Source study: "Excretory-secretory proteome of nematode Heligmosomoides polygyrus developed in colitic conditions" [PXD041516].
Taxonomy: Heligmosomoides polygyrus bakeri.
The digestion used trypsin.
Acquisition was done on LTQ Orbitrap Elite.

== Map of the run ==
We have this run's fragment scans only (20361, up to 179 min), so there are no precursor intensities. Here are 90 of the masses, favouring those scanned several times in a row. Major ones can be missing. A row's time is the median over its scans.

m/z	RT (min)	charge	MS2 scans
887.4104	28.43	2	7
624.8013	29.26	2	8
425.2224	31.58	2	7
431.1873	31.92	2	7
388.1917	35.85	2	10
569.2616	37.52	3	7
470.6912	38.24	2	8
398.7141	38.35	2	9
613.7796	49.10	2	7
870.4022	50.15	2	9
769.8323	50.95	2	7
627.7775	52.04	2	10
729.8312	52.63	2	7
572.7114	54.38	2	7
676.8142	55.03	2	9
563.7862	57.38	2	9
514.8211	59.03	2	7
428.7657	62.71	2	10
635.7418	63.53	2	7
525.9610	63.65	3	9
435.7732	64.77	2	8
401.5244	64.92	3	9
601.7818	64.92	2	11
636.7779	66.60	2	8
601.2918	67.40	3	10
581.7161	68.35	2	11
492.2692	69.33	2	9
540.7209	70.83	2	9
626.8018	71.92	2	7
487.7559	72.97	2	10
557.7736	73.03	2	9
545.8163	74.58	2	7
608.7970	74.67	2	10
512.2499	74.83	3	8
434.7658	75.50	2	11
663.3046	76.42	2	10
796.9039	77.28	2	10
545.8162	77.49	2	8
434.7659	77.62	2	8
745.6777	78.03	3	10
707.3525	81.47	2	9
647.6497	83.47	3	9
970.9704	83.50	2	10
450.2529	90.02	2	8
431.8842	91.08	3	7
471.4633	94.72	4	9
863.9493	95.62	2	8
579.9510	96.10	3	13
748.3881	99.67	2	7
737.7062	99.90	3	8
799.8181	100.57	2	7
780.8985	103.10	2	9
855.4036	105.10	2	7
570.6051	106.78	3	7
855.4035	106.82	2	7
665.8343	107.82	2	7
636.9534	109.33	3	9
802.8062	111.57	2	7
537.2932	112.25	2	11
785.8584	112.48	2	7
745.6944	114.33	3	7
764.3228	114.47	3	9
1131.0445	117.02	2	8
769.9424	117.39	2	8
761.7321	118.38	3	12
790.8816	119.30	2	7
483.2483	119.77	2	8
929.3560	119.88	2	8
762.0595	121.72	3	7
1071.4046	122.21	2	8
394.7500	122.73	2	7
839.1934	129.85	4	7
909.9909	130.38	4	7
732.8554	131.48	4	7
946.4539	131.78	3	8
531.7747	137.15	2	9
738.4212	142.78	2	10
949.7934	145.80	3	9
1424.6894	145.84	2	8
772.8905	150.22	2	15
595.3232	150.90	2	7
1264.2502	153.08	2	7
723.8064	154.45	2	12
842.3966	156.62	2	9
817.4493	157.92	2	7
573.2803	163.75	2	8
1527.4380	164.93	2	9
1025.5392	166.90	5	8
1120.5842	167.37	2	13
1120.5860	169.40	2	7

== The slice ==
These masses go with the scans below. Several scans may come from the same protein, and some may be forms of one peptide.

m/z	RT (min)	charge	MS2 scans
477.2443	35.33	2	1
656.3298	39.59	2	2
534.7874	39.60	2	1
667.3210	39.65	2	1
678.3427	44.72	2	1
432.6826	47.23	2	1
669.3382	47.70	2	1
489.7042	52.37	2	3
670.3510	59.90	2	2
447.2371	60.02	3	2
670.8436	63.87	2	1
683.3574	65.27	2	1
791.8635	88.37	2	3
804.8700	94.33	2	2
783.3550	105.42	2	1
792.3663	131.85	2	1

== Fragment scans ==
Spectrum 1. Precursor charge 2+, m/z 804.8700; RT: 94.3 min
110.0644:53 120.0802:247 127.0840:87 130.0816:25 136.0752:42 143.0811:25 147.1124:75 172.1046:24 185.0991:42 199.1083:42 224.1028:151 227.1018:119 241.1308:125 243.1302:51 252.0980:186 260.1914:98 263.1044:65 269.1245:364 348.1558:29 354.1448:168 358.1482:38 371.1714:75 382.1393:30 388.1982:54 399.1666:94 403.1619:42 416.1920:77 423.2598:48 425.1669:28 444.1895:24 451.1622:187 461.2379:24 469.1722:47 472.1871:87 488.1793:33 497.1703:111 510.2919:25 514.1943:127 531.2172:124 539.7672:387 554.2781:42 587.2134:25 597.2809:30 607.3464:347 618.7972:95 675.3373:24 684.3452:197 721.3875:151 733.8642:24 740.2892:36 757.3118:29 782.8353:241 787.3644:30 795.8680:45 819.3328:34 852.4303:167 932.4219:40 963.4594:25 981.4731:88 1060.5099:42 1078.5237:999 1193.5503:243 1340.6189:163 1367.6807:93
Sequences that fit:
1. [+26.0157]-QNFDPEMNPSYLK [probable, 85%]
2. something else [unlikely, 15%]
Fragment matches:
1078.5237	y9
539.7672	y9++
269.1245	b2
607.3464	y5
120.0802	immonium F
1193.5503	y10
252.0980	b2-NH3
852.4303	y7
1340.6189	y11
721.3875	y6
514.1943	b4-NH3
241.1308	a2
531.2172	b4
227.1018	int. PE
399.1666	b3-NH3
981.4731	y8
472.1871	int. PEMN
416.1920	b3
147.1124	y1
263.1044	int. FD
388.1982	a3
423.2598	y3
795.8680	precursor-H2O++
136.0752	immonium Y
1060.5099	y9-H2O
199.1083	int. PE-CO
740.2892	b6-NH3
597.2809	y10++
757.3118	b6
348.1558	int. PSY
510.2919	y4
963.4594	y8-H2O
461.2379	int. PSYL

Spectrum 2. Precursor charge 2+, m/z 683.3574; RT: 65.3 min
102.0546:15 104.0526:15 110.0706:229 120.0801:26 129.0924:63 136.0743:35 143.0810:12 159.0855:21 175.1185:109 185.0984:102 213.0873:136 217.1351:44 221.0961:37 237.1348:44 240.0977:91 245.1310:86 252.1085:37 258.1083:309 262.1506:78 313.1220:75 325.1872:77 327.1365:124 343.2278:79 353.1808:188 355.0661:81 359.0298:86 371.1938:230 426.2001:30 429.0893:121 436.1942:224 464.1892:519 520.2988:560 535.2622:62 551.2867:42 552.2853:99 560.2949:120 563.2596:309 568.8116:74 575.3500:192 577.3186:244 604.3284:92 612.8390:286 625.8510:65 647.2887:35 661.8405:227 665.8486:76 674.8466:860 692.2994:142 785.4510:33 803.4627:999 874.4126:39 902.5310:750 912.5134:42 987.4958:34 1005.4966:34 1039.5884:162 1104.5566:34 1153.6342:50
Sequences that fit:
1. [+26.0157]-DANHVEVTIVSR [probable, 85%]
2. something else [unlikely, 15%]
Fragment matches:
803.4627	y7
674.8466	precursor-NH3++
902.5310	y8
520.2988	y9++
464.1892	b4
563.2596	b5
612.8390	y11++
577.3186	y10++
110.0706	immonium H
436.1942	a4
575.3500	y5
1039.5884	y9
692.2994	b6
213.0873	b2
175.1185	y1
604.3284	y11-NH3++
262.1506	y2
568.8116	y10-NH3++
535.2622	a5
1153.6342	y10
237.1348	int. HV
874.4126	b8-H2O
252.1085	int. NH
1005.4966	b9
987.4958	b9-H2O
785.4510	y7-H2O
102.0546	immonium E

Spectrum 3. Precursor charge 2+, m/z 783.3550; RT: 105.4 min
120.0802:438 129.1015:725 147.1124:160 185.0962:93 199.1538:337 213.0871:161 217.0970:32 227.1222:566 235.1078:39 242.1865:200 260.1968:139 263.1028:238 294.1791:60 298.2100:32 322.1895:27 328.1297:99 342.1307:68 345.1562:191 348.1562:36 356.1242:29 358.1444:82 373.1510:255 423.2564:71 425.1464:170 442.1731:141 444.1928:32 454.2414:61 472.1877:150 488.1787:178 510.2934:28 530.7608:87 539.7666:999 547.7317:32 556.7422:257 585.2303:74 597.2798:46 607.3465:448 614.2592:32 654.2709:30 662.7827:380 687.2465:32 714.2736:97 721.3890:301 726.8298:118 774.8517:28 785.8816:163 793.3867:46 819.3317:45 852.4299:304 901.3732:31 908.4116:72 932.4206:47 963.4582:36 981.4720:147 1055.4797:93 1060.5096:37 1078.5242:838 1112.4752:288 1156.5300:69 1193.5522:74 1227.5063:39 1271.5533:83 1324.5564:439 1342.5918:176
Against scan 1, this peptide measures about 43.03 Da lighter. Shared peaks include scan 1's y5, y6, y7, y8, y9, y9++, y10 and y10++. Moved by the same mass: that scan's b4 to 488.1787, b6 to 714.2736.
Sequences that fit:
1. [-17.0265]-QNFDPEMNPSYLK [probable, 90%]
Fragment matches:
539.7666	y9++
1078.5242	y9
129.1015	y1-H2O
607.3465	y5
120.0802	immonium F
852.4299	y7
721.3890	y6
373.1510	b3
263.1028	int. FD
242.1865	y2-H2O
345.1562	a3
488.1787	b4
213.0871	int. DP
147.1124	y1
472.1877	int. PEMN
981.4720	y8
260.1968	y2
714.2736	b6
530.7608	y9-H2O++
358.1444	int. PEM
1193.5522	y10
585.2303	b5
423.2564	y3
342.1307	int. DPE
597.2798	y10++
235.1078	int. FD-CO
1060.5096	y9-H2O
348.1562	int. PSY
963.4582	y8-H2O
356.1242	b3-NH3
510.2934	y4

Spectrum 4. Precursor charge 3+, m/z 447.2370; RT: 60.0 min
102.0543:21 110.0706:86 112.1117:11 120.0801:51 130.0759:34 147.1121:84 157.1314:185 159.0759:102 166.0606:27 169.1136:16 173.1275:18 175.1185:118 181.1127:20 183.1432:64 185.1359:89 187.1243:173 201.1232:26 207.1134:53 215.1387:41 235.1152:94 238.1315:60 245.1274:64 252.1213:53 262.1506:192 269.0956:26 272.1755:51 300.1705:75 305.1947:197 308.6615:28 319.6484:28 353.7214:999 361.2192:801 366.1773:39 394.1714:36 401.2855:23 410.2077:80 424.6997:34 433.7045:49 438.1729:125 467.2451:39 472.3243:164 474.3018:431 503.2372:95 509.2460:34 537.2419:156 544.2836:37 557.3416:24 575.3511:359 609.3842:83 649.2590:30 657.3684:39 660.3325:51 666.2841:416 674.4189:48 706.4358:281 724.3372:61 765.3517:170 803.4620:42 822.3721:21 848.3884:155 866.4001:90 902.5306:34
Compared with scan 2, the neutral mass is about 26.01 Da lighter. Shared peaks include that scan's y1, y2, y5, y7 and y8. Moved by the same mass: scan 2's b4 to 438.1729, b5 to 537.2419, b6 to 666.2841.
Sequences that fit:
1. DANHVEVTIVSR [confident, 99%]
Fragment matches:
361.2192	y3
474.3018	y4
666.2841	b6
575.3511	y5
262.1506	y2
765.3517	b7
537.2419	b5
848.3884	b8-H2O
438.1729	b4
175.1185	y1
159.0759	a2
866.4001	b8
110.0706	immonium H
245.1274	y2-NH3
433.7045	b8++
674.4189	y6
803.4620	y7
215.1387	int. TI
366.1773	int. HVE
424.6997	b8-H2O++
902.5306	y8
509.2460	a5
649.2590	b6-NH3
201.1232	int. VT
557.3416	y5-H2O
102.0543	immonium E
181.1127	y3++
173.1275	int. VT-CO

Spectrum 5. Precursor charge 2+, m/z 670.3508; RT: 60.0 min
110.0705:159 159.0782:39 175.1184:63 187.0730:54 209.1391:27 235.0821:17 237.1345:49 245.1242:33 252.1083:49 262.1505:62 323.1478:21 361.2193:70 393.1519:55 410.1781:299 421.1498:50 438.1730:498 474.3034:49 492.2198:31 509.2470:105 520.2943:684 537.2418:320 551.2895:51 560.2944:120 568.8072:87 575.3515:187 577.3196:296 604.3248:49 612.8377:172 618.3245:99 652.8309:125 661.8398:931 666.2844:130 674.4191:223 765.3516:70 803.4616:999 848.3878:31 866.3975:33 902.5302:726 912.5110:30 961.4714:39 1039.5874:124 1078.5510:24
The same neutral mass as scan 4, in a different charge state and at about the same time. The peaks in common include scan 4's y1, y2, y3, y4, y5, y6, y7 and y8.
Sequences that fit:
1. DANHVEVTIVSR [confident, 99%]
Fragment matches:
803.4616	y7
661.8398	precursor-NH3++
902.5302	y8
520.2943	y9++
438.1730	b4
537.2418	b5
410.1781	a4
577.3196	y10++
674.4191	y6
575.3515	y5
612.8377	y11++
110.0705	immonium H
666.2844	b6
1039.5874	y9
509.2470	a5
568.8072	y10-NH3++
765.3516	b7
361.2193	y3
175.1184	y1
262.1505	y2
187.0730	b2
421.1498	b4-NH3
604.3248	y11-NH3++
237.1345	int. HV
252.1083	int. NH
474.3034	y4
961.4714	b9-H2O
159.0782	a2
866.3975	b8
245.1242	y2-NH3
848.3878	b8-H2O
209.1391	int. HV-CO
1078.5510	b10
323.1478	int. ANH

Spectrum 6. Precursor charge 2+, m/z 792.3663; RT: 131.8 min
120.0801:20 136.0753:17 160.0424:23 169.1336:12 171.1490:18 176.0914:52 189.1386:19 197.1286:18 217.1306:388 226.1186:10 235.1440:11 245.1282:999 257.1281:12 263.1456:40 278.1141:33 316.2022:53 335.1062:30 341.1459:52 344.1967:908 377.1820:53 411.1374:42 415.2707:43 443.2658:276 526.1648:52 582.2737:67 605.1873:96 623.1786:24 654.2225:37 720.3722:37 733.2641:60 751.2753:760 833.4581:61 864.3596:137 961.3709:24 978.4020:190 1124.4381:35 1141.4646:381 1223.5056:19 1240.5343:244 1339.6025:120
Sequences that fit:
1. [+26.0157]-FAVVYNLPGADC[+45.9877]DK [probable, 85%]
2. something else [unlikely, 15%]
Fragment matches:
245.1282	b2
344.1967	b3
751.2753	y7
217.1306	a2
1141.4646	y10
443.2658	b4
1240.5343	y11
978.4020	y9
864.3596	y8
1339.6025	y12
833.4581	b7
733.2641	y7-H2O
377.1820	int. VYN
316.2022	a3
341.1459	int. PGAD
526.1648	y4
415.2707	a4
411.1374	y3
720.3722	b6
654.2225	y6
1124.4381	y10-NH3
278.1141	int. YN
961.3709	y9-NH3
120.0801	immonium F
1223.5056	y11-NH3
136.0753	immonium Y
226.1186	int. PGA

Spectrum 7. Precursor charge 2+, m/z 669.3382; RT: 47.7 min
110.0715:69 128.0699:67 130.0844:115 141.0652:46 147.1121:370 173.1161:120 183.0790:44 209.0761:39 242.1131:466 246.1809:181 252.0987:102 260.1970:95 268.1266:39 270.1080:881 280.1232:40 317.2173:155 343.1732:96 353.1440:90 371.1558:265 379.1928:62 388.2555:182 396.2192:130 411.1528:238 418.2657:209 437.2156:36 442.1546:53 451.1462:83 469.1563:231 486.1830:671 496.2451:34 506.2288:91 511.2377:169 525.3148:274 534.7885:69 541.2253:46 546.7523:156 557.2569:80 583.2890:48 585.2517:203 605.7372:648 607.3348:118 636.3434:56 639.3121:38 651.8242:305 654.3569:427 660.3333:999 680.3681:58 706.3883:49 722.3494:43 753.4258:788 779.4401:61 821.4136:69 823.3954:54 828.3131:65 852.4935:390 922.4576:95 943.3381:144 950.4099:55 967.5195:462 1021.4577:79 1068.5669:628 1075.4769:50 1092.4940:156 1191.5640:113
Sequences that fit:
1. [+26.0157]-ENTDVVEHAAVK [probable, 85%]
2. something else [unlikely, 15%]
Fragment matches:
660.3333	precursor-H2O++
270.1080	b2
753.4258	y7
486.1830	b4
1068.5669	y10
242.1131	a2
967.5195	y9
654.3569	y6
852.4935	y8
147.1121	y1
525.3148	y5
371.1558	b3
469.1563	b4-NH3
585.2517	b5
388.2555	y4
246.1809	y2
511.2377	b9++
546.7523	b10++
1092.4940	b10
317.2173	y3
130.0844	y1-NH3
1191.5640	b11
252.0987	b2-H2O
353.1440	b3-H2O
557.2569	a5
1021.4577	b9
110.0715	immonium H
534.7885	y10++
128.0699	a1
636.3434	y6-H2O
1075.4769	b10-NH3
437.2156	int. VEHA

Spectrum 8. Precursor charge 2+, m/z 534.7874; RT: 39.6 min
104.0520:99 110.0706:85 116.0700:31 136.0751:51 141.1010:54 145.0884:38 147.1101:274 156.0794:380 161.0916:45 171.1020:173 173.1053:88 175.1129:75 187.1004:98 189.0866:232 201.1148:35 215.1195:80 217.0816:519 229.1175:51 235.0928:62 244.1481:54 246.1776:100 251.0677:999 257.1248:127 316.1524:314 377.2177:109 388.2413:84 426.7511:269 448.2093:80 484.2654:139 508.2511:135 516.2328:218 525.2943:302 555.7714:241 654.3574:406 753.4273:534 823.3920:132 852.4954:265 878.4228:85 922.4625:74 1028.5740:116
Against scan 7, the neutral mass is about 269.10 Da lighter. Shared peaks include that scan's y1, y2, y6, y7 and y8. Moved by the same mass: that scan's b4 to 217.0816 (b2 here), b5 to 316.1524 (b3 here), b10 to 823.3920 (b8 here), b11 to 922.4625 (b9 here).
Sequences that fit:
1. TDVVEHAAVK [confident, 99%]
Fragment matches:
753.4273	y7
217.0816	b2
654.3574	y6
316.1524	b3
147.1101	y1
426.7511	y8++
852.4954	y8
189.0866	a2
484.2654	y9++
823.3920	b8
377.2177	y7++
246.1776	y2
110.0706	immonium H
922.4625	b9
229.1175	int. VE

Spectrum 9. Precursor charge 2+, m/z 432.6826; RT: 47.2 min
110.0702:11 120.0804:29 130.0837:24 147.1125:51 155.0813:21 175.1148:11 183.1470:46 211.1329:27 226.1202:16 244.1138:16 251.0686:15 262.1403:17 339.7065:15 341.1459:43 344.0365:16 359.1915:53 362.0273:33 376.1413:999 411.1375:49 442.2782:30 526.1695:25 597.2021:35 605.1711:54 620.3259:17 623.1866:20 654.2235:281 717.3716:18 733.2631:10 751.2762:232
Compared with scan 6, the neutral mass is about 719.37 Da lighter. Shared peaks include that scan's y3, y4, y6 and y7.
Sequences that fit:
1. LPGADC[+45.9877]DK [confident, 99%]
Fragment matches:
376.1413	y7++
654.2235	y6
751.2762	y7
605.1711	int. PGADC[+45.9877]D
147.1125	y1
411.1375	y3
183.1470	a2
341.1459	int. PGAD
597.2021	y5
526.1695	y4
155.0813	int. PG
262.1403	y2
226.1202	int. PGA
733.2631	y7-H2O

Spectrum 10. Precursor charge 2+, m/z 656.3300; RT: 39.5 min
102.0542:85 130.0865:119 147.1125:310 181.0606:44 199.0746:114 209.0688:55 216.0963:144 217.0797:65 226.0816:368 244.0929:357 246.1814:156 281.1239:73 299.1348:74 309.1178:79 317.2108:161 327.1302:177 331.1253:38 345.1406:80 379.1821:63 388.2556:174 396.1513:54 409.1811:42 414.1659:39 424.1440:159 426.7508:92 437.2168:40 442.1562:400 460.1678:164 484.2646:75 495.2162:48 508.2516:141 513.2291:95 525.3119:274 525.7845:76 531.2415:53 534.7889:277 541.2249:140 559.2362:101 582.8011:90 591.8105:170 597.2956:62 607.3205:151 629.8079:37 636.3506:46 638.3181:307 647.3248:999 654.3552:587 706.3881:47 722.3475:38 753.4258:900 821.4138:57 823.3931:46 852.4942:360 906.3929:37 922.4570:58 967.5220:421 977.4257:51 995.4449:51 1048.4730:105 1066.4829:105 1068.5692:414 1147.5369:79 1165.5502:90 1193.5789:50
Relative to scan 7, the neutral mass is about 26.02 Da lighter. The peaks in common include that scan's y4, y5, y6, y7, y8, y9, y10 and y10++. Shifted by that mass: scan 7's b2 to 244.0929, b3 to 345.1406, b4 to 460.1678, b5 to 559.2362, b9 to 995.4449.
Sequences that fit:
1. ENTDVVEHAAVK [confident, 99%]
Fragment matches:
647.3248	precursor-H2O++
753.4258	y7
654.3552	y6
967.5220	y9
1068.5692	y10
442.1562	b4-H2O
226.0816	b2-H2O
852.4942	y8
244.0929	b2
147.1125	y1
534.7889	y10++
525.3119	y5
327.1302	b3-H2O
388.2556	y4
591.8105	y11++
460.1678	b4
246.1814	y2
216.0963	a2
541.2249	b5-H2O
130.0865	y1-NH3
1066.4829	b10
1048.4730	b10-H2O
559.2362	b5
426.7508	y8++
1165.5502	b11
582.8011	y11-H2O++
102.0542	a1
345.1406	b3
1147.5369	b11-H2O
525.7845	y10-H2O++
484.2646	y9++
531.2415	a5
977.4257	b9-H2O
995.4449	b9
636.3506	y6-H2O
409.1811	int. EHAA
437.2168	int. VEHA
331.1253	int. NTD
906.3929	b8-H2O

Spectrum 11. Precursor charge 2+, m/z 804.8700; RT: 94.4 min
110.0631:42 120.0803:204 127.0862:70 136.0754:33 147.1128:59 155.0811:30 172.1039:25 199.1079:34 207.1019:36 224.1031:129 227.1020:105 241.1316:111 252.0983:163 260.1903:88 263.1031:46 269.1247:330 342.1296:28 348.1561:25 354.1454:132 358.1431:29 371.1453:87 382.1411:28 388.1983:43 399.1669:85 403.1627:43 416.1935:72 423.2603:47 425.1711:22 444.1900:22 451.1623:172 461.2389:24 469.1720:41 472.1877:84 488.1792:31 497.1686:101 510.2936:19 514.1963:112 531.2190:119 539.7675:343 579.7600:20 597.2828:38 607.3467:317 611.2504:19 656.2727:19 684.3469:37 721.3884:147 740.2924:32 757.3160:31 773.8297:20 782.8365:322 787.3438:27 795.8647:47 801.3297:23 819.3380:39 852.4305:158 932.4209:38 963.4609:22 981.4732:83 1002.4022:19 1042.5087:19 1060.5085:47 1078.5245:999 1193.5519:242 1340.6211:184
The same precursor as scan 1 and at about the same time. Recurring here: scan 1's y6, y7, y8, y9, y9++, y10, y10++ and y11.
Sequences that fit:
1. [+26.0157]-QNFDPEMNPSYLK [probable, 85%]
2. something else [unlikely, 15%]
Fragment matches:
1078.5245	y9
539.7675	y9++
269.1247	b2
607.3467	y5
1193.5519	y10
120.0803	immonium F
1340.6211	y11
252.0983	b2-NH3
852.4305	y7
721.3884	y6
531.2190	b4
514.1963	b4-NH3
241.1316	a2
227.1020	int. PE
399.1669	b3-NH3
472.1877	int. PEMN
981.4732	y8
416.1935	b3
127.0862	a1
147.1128	y1
1060.5085	y9-H2O
423.2603	y3
795.8647	precursor-H2O++
263.1031	int. FD
388.1983	a3
597.2828	y10++
199.1079	int. PE-CO
136.0754	immonium Y
740.2924	b6-NH3
757.3160	b6
155.0811	b1
358.1431	int. PEM
342.1296	int. DPE
348.1561	int. PSY
461.2389	int. PSYL
963.4609	y8-H2O
1002.4022	b8
611.2504	b5-NH3
656.2727	int. PEMNPS
510.2936	y4

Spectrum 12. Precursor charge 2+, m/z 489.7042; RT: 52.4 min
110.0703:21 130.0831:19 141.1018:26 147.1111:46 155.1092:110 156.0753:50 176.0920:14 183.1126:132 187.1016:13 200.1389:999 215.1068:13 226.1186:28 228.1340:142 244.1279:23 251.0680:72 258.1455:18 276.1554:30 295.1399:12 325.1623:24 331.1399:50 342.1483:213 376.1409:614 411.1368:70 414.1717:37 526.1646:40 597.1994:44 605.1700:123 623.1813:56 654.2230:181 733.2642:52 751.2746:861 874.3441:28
Compared with scan 9, this peptide measures about 114.04 Da heavier. Recurring here: scan 9's y1, y3, y4, y5, y6, y7 and y7++.
Sequences that fit:
1. NLPGADC[+45.9877]DK [confident, 99%]
Fragment matches:
200.1389	a2
751.2746	y7
376.1409	y7++
654.2230	y6
228.1340	b2
605.1700	int. PGADC[+45.9877]D
411.1368	y3
733.2642	y7-H2O
147.1111	y1
597.1994	y5
526.1646	y4
226.1186	int. PGA
244.1279	y2-H2O

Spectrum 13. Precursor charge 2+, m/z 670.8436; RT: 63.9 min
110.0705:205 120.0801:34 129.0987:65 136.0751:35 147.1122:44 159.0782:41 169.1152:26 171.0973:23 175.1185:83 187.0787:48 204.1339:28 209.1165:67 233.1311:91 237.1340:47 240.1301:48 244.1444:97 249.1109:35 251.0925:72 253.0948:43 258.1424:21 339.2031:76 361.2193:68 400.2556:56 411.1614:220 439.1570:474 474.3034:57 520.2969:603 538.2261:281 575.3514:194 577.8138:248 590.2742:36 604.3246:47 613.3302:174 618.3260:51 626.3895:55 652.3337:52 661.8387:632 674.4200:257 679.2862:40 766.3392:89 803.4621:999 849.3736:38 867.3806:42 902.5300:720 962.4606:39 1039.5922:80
Compared with scan 4, this peptide measures about 0.98 Da heavier. Shared peaks include that scan's y1, y3, y4, y5, y6, y7 and y8. Shifted by that mass: scan 4's b4 to 439.1570, b5 to 538.2261, b7 to 766.3392, b8 to 867.3806.
Sequences that fit:
1. DAN[+0.9840]HVEVTIVSR [confident, 99%]
Fragment matches:
803.4621	y7
902.5300	y8
661.8387	precursor-H2O++
520.2969	y9++
439.1570	b4
538.2261	b5
674.4200	y6
577.8138	y10++
411.1614	a4
110.0705	immonium H
575.3514	y5
613.3302	y11++
766.3392	b7
175.1185	y1
1039.5922	y9
361.2193	y3
474.3034	y4
237.1340	int. HV
604.3246	y11-H2O++
253.0948	int. N[+0.9840]H
867.3806	b8
159.0782	a2
962.4606	b9-H2O
849.3736	b8-H2O

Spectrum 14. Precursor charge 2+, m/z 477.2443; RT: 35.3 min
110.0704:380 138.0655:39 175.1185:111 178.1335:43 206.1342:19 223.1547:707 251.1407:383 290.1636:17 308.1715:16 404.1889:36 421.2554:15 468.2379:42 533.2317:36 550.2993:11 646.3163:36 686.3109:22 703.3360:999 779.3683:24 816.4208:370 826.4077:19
Sequences that fit:
1. HIGLENDR [confident, 99%]
Fragment matches:
703.3360	y6
223.1547	a2
110.0704	immonium H
816.4208	y7
175.1185	y1
468.2379	precursor-H2O++
533.2317	y4
404.1889	y3
646.3163	y5
779.3683	b7
686.3109	y6-NH3
290.1636	b3-H2O
308.1715	b3
421.2554	b4
550.2993	b5

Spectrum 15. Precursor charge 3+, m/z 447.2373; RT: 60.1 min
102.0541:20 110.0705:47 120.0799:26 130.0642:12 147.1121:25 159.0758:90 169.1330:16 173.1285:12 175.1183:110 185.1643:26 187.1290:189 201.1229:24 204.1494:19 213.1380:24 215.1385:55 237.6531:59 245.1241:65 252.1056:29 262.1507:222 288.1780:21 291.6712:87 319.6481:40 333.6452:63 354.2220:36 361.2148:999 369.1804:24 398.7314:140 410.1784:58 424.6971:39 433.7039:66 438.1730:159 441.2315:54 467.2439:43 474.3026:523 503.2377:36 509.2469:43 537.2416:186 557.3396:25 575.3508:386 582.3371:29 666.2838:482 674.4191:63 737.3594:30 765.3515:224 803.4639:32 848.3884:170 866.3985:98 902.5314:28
The same precursor as scan 4 and at about the same time. The peaks in common include scan 4's y1, y2, y3, y4, y5, y6, y7 and y8.
Sequences that fit:
1. DANHVEVTIVSR [confident, 99%]
Fragment matches:
361.2148	y3
474.3026	y4
666.2838	b6
575.3508	y5
765.3515	b7
262.1507	y2
537.2416	b5
848.3884	b8-H2O
438.1730	b4
175.1183	y1
866.3985	b8
159.0758	a2
433.7039	b8++
245.1241	y2-NH3
333.6452	b6++
674.4191	y6
237.6531	y4++
410.1784	a4
215.1385	int. TI
441.2315	precursor-H2O+++
110.0705	immonium H
509.2469	a5
424.6971	b8-H2O++
803.4639	y7
737.3594	a7
902.5314	y8
557.3396	y5-H2O
201.1229	int. VT
288.1780	y5++
102.0541	immonium E
173.1285	int. VT-CO

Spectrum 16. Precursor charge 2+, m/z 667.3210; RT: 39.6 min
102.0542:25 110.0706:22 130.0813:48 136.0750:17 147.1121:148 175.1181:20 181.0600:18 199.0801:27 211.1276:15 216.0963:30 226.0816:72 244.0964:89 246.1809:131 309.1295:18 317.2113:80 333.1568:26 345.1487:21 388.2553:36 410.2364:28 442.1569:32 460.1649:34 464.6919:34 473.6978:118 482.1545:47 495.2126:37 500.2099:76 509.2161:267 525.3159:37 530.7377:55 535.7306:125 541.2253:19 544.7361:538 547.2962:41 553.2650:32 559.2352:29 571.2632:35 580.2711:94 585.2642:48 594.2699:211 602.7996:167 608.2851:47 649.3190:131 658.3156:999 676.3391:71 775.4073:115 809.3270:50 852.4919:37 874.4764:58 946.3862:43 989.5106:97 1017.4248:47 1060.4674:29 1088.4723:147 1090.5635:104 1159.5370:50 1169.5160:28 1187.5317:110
Compared with scan 10, the neutral mass is about 21.98 Da heavier. Shared peaks include that scan's b2, b4, b5, y1, y2, y4 and y5. Moved by the same mass: scan 10's b9 to 1017.4248, b10 to 1088.4723, b11 to 1187.5317, y6 to 676.3391, y7 to 775.4073.
Sequences that fit:
1. ENTDVVEHAAVK and a sodium ion in place of a proton (+21.982 Da), position not fixed by the fragments [probable, 90%]
Fragment matches:
544.7361	b10++
509.2161	b9++
594.2699	b11++
602.7996	y11++
147.1121	y1
1088.4723	b10
246.1809	y2
535.7306	b10-H2O++
473.6978	b8++
775.4073	y7
1187.5317	b11
989.5106	y9
244.0964	b2
500.2099	b9-H2O++
226.0816	b2-H2O
676.3391	y6
874.4764	y8
1159.5370	a11
809.3270	b7
585.2642	b11-H2O++
1017.4248	b9
946.3862	b8
525.3159	y5
388.2553	y4
460.1649	b4
464.6919	b8-H2O++
442.1569	b4-H2O
216.0963	a2
559.2352	b5
1060.4674	a10
1169.5160	b11-H2O
102.0542	a1
110.0706	immonium H
541.2253	b5-H2O

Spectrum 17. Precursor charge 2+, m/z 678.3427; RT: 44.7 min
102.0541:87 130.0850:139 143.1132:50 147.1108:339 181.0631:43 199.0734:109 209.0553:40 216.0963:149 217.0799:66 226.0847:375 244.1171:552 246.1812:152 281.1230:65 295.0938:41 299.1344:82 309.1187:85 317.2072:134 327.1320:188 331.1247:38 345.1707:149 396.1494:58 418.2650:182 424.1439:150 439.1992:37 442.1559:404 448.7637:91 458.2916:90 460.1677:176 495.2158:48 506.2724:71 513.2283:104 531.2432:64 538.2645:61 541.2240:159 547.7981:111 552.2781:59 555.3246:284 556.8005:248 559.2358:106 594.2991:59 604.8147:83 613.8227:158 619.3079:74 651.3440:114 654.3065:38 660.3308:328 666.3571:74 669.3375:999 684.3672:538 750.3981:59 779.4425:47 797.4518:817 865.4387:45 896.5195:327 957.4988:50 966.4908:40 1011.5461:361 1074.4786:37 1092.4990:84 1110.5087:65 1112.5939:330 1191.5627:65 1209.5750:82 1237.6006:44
Sequences that fit:
1. ENTDVIEHTAVK [confident, 99%]
Fragment matches:
669.3375	precursor-H2O++
797.4518	y7
684.3672	y6
442.1559	b4-H2O
226.0847	b2-H2O
1011.5461	y9
147.1108	y1
1112.5939	y10
896.5195	y8
555.3246	y5
556.8005	y10++
327.1320	b3-H2O
418.2650	y4
460.1677	b4
541.2240	b5-H2O
613.8227	y11++
246.1812	y2
216.0963	a2
130.0850	y1-NH3
547.7981	y10-H2O++
199.0734	int. TD-H2O
559.2358	b5
448.7637	y8++
102.0541	a1
1092.4990	b10-H2O
604.8147	y11-H2O++
1209.5750	b11
666.3571	y6-H2O
506.2724	y9++
217.0799	int. TD
1110.5087	b10
1191.5627	b11-H2O
531.2432	a5
779.4425	y7-H2O
654.3065	b6-H2O
331.1247	int. NTD

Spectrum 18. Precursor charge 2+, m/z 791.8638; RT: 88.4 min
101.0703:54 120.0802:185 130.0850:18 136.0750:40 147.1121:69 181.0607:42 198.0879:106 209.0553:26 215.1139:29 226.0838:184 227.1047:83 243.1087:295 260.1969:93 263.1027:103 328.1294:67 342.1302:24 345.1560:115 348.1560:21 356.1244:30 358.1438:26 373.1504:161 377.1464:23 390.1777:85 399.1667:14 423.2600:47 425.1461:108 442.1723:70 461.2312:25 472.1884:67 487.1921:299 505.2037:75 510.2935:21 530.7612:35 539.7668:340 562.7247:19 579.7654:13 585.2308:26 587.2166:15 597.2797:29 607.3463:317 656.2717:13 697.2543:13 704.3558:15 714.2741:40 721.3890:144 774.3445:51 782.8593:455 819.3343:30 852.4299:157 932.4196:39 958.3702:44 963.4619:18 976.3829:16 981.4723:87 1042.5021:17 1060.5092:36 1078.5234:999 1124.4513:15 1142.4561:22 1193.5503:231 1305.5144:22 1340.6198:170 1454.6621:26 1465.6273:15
Against scan 3, this peptide measures about 17.02 Da heavier. Recurring here: scan 3's y5, y6, y7, y8, y9, y9++, y10 and y10++. Shifted by that mass: that scan's b3 to 390.1777, b4 to 505.2037.
Sequences that fit:
1. QNFDPEMNPSYLK [confident, 99%]
Fragment matches:
1078.5234	y9
782.8593	precursor-H2O++
539.7668	y9++
607.3463	y5
487.1921	b4-H2O
243.1087	b2
1193.5503	y10
120.0802	immonium F
226.0838	b2-NH3
1340.6198	y11
373.1504	b3-NH3
852.4299	y7
721.3890	y6
263.1027	int. FD
260.1969	y2
981.4723	y8
390.1777	b3
227.1047	int. PE
505.2037	b4
147.1121	y1
472.1884	int. PEMN
101.0703	a1
423.2600	y3
958.3702	b8-H2O
714.2741	b6-NH3
136.0750	immonium Y
1060.5092	y9-H2O
530.7612	y9-H2O++
215.1139	a2
597.2797	y10++
1454.6621	y12
585.2308	b5-NH3
358.1438	int. PEM
342.1302	int. DPE
377.1464	int. NFD
1305.5144	b11-H2O
1142.4561	b10-H2O
510.2935	y4
348.1560	int. PSY
130.0850	y1-NH3
963.4619	y8-H2O
976.3829	b8
704.3558	y6-NH3
656.2717	int. PEMNPS

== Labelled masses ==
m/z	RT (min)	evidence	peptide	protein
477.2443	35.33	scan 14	HIGLENDR	Cystatin domain-containing protein (A0A183F317)
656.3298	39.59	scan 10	ENTDVVEHAAVK	Cystatin domain-containing protein (A0A183F317)
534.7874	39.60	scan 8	TDVVEHAAVK	Cystatin domain-containing protein (A0A183F317)
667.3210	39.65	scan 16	ENTDVVEHAAVK + a sodium ion in place of a proton (+21.982 Da) (site open)	Cystatin domain-containing protein (A0A183F317)
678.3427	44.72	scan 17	ENTDVIEHTAVK	a variant or close relative of Cystatin domain-containing protein (A0A183F317)
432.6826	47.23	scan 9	LPGADC[+45.9877]DK	Cystatin domain-containing protein (A0A183F317)
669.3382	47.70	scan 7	[+26.0157]-ENTDVVEHAAVK	Cystatin domain-containing protein (A0A183F317)
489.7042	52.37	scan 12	NLPGADC[+45.9877]DK	Cystatin domain-containing protein (A0A183F317)
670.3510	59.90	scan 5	DANHVEVTIVSR	Cystatin domain-containing protein (A0A183F317)
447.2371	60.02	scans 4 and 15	DANHVEVTIVSR	Cystatin domain-containing protein (A0A183F317)
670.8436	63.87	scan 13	DAN[+0.9840]HVEVTIVSR	Cystatin domain-containing protein (A0A183F317)
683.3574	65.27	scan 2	[+26.0157]-DANHVEVTIVSR	Cystatin domain-containing protein (A0A183F317)
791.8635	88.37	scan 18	QNFDPEMNPSYLK	Cystatin domain-containing protein (A0A183F317)
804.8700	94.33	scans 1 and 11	[+26.0157]-QNFDPEMNPSYLK	Cystatin domain-containing protein (A0A183F317)
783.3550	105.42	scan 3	[-17.0265]-QNFDPEMNPSYLK	Cystatin domain-containing protein (A0A183F317)
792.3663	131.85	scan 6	[+26.0157]-FAVVYNLPGADC[+45.9877]DK	Cystatin domain-containing protein (A0A183F317)

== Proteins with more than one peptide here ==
- Scans 1, 2, 3, 4, 5, 6, 7, 8, 9, 10, 11, 12, 13, 14, 15, 16, 17 and 18: 9 peptides of Cystatin domain-containing protein (HPBE_LOCUS560, A0A183F317) or of its close relatives.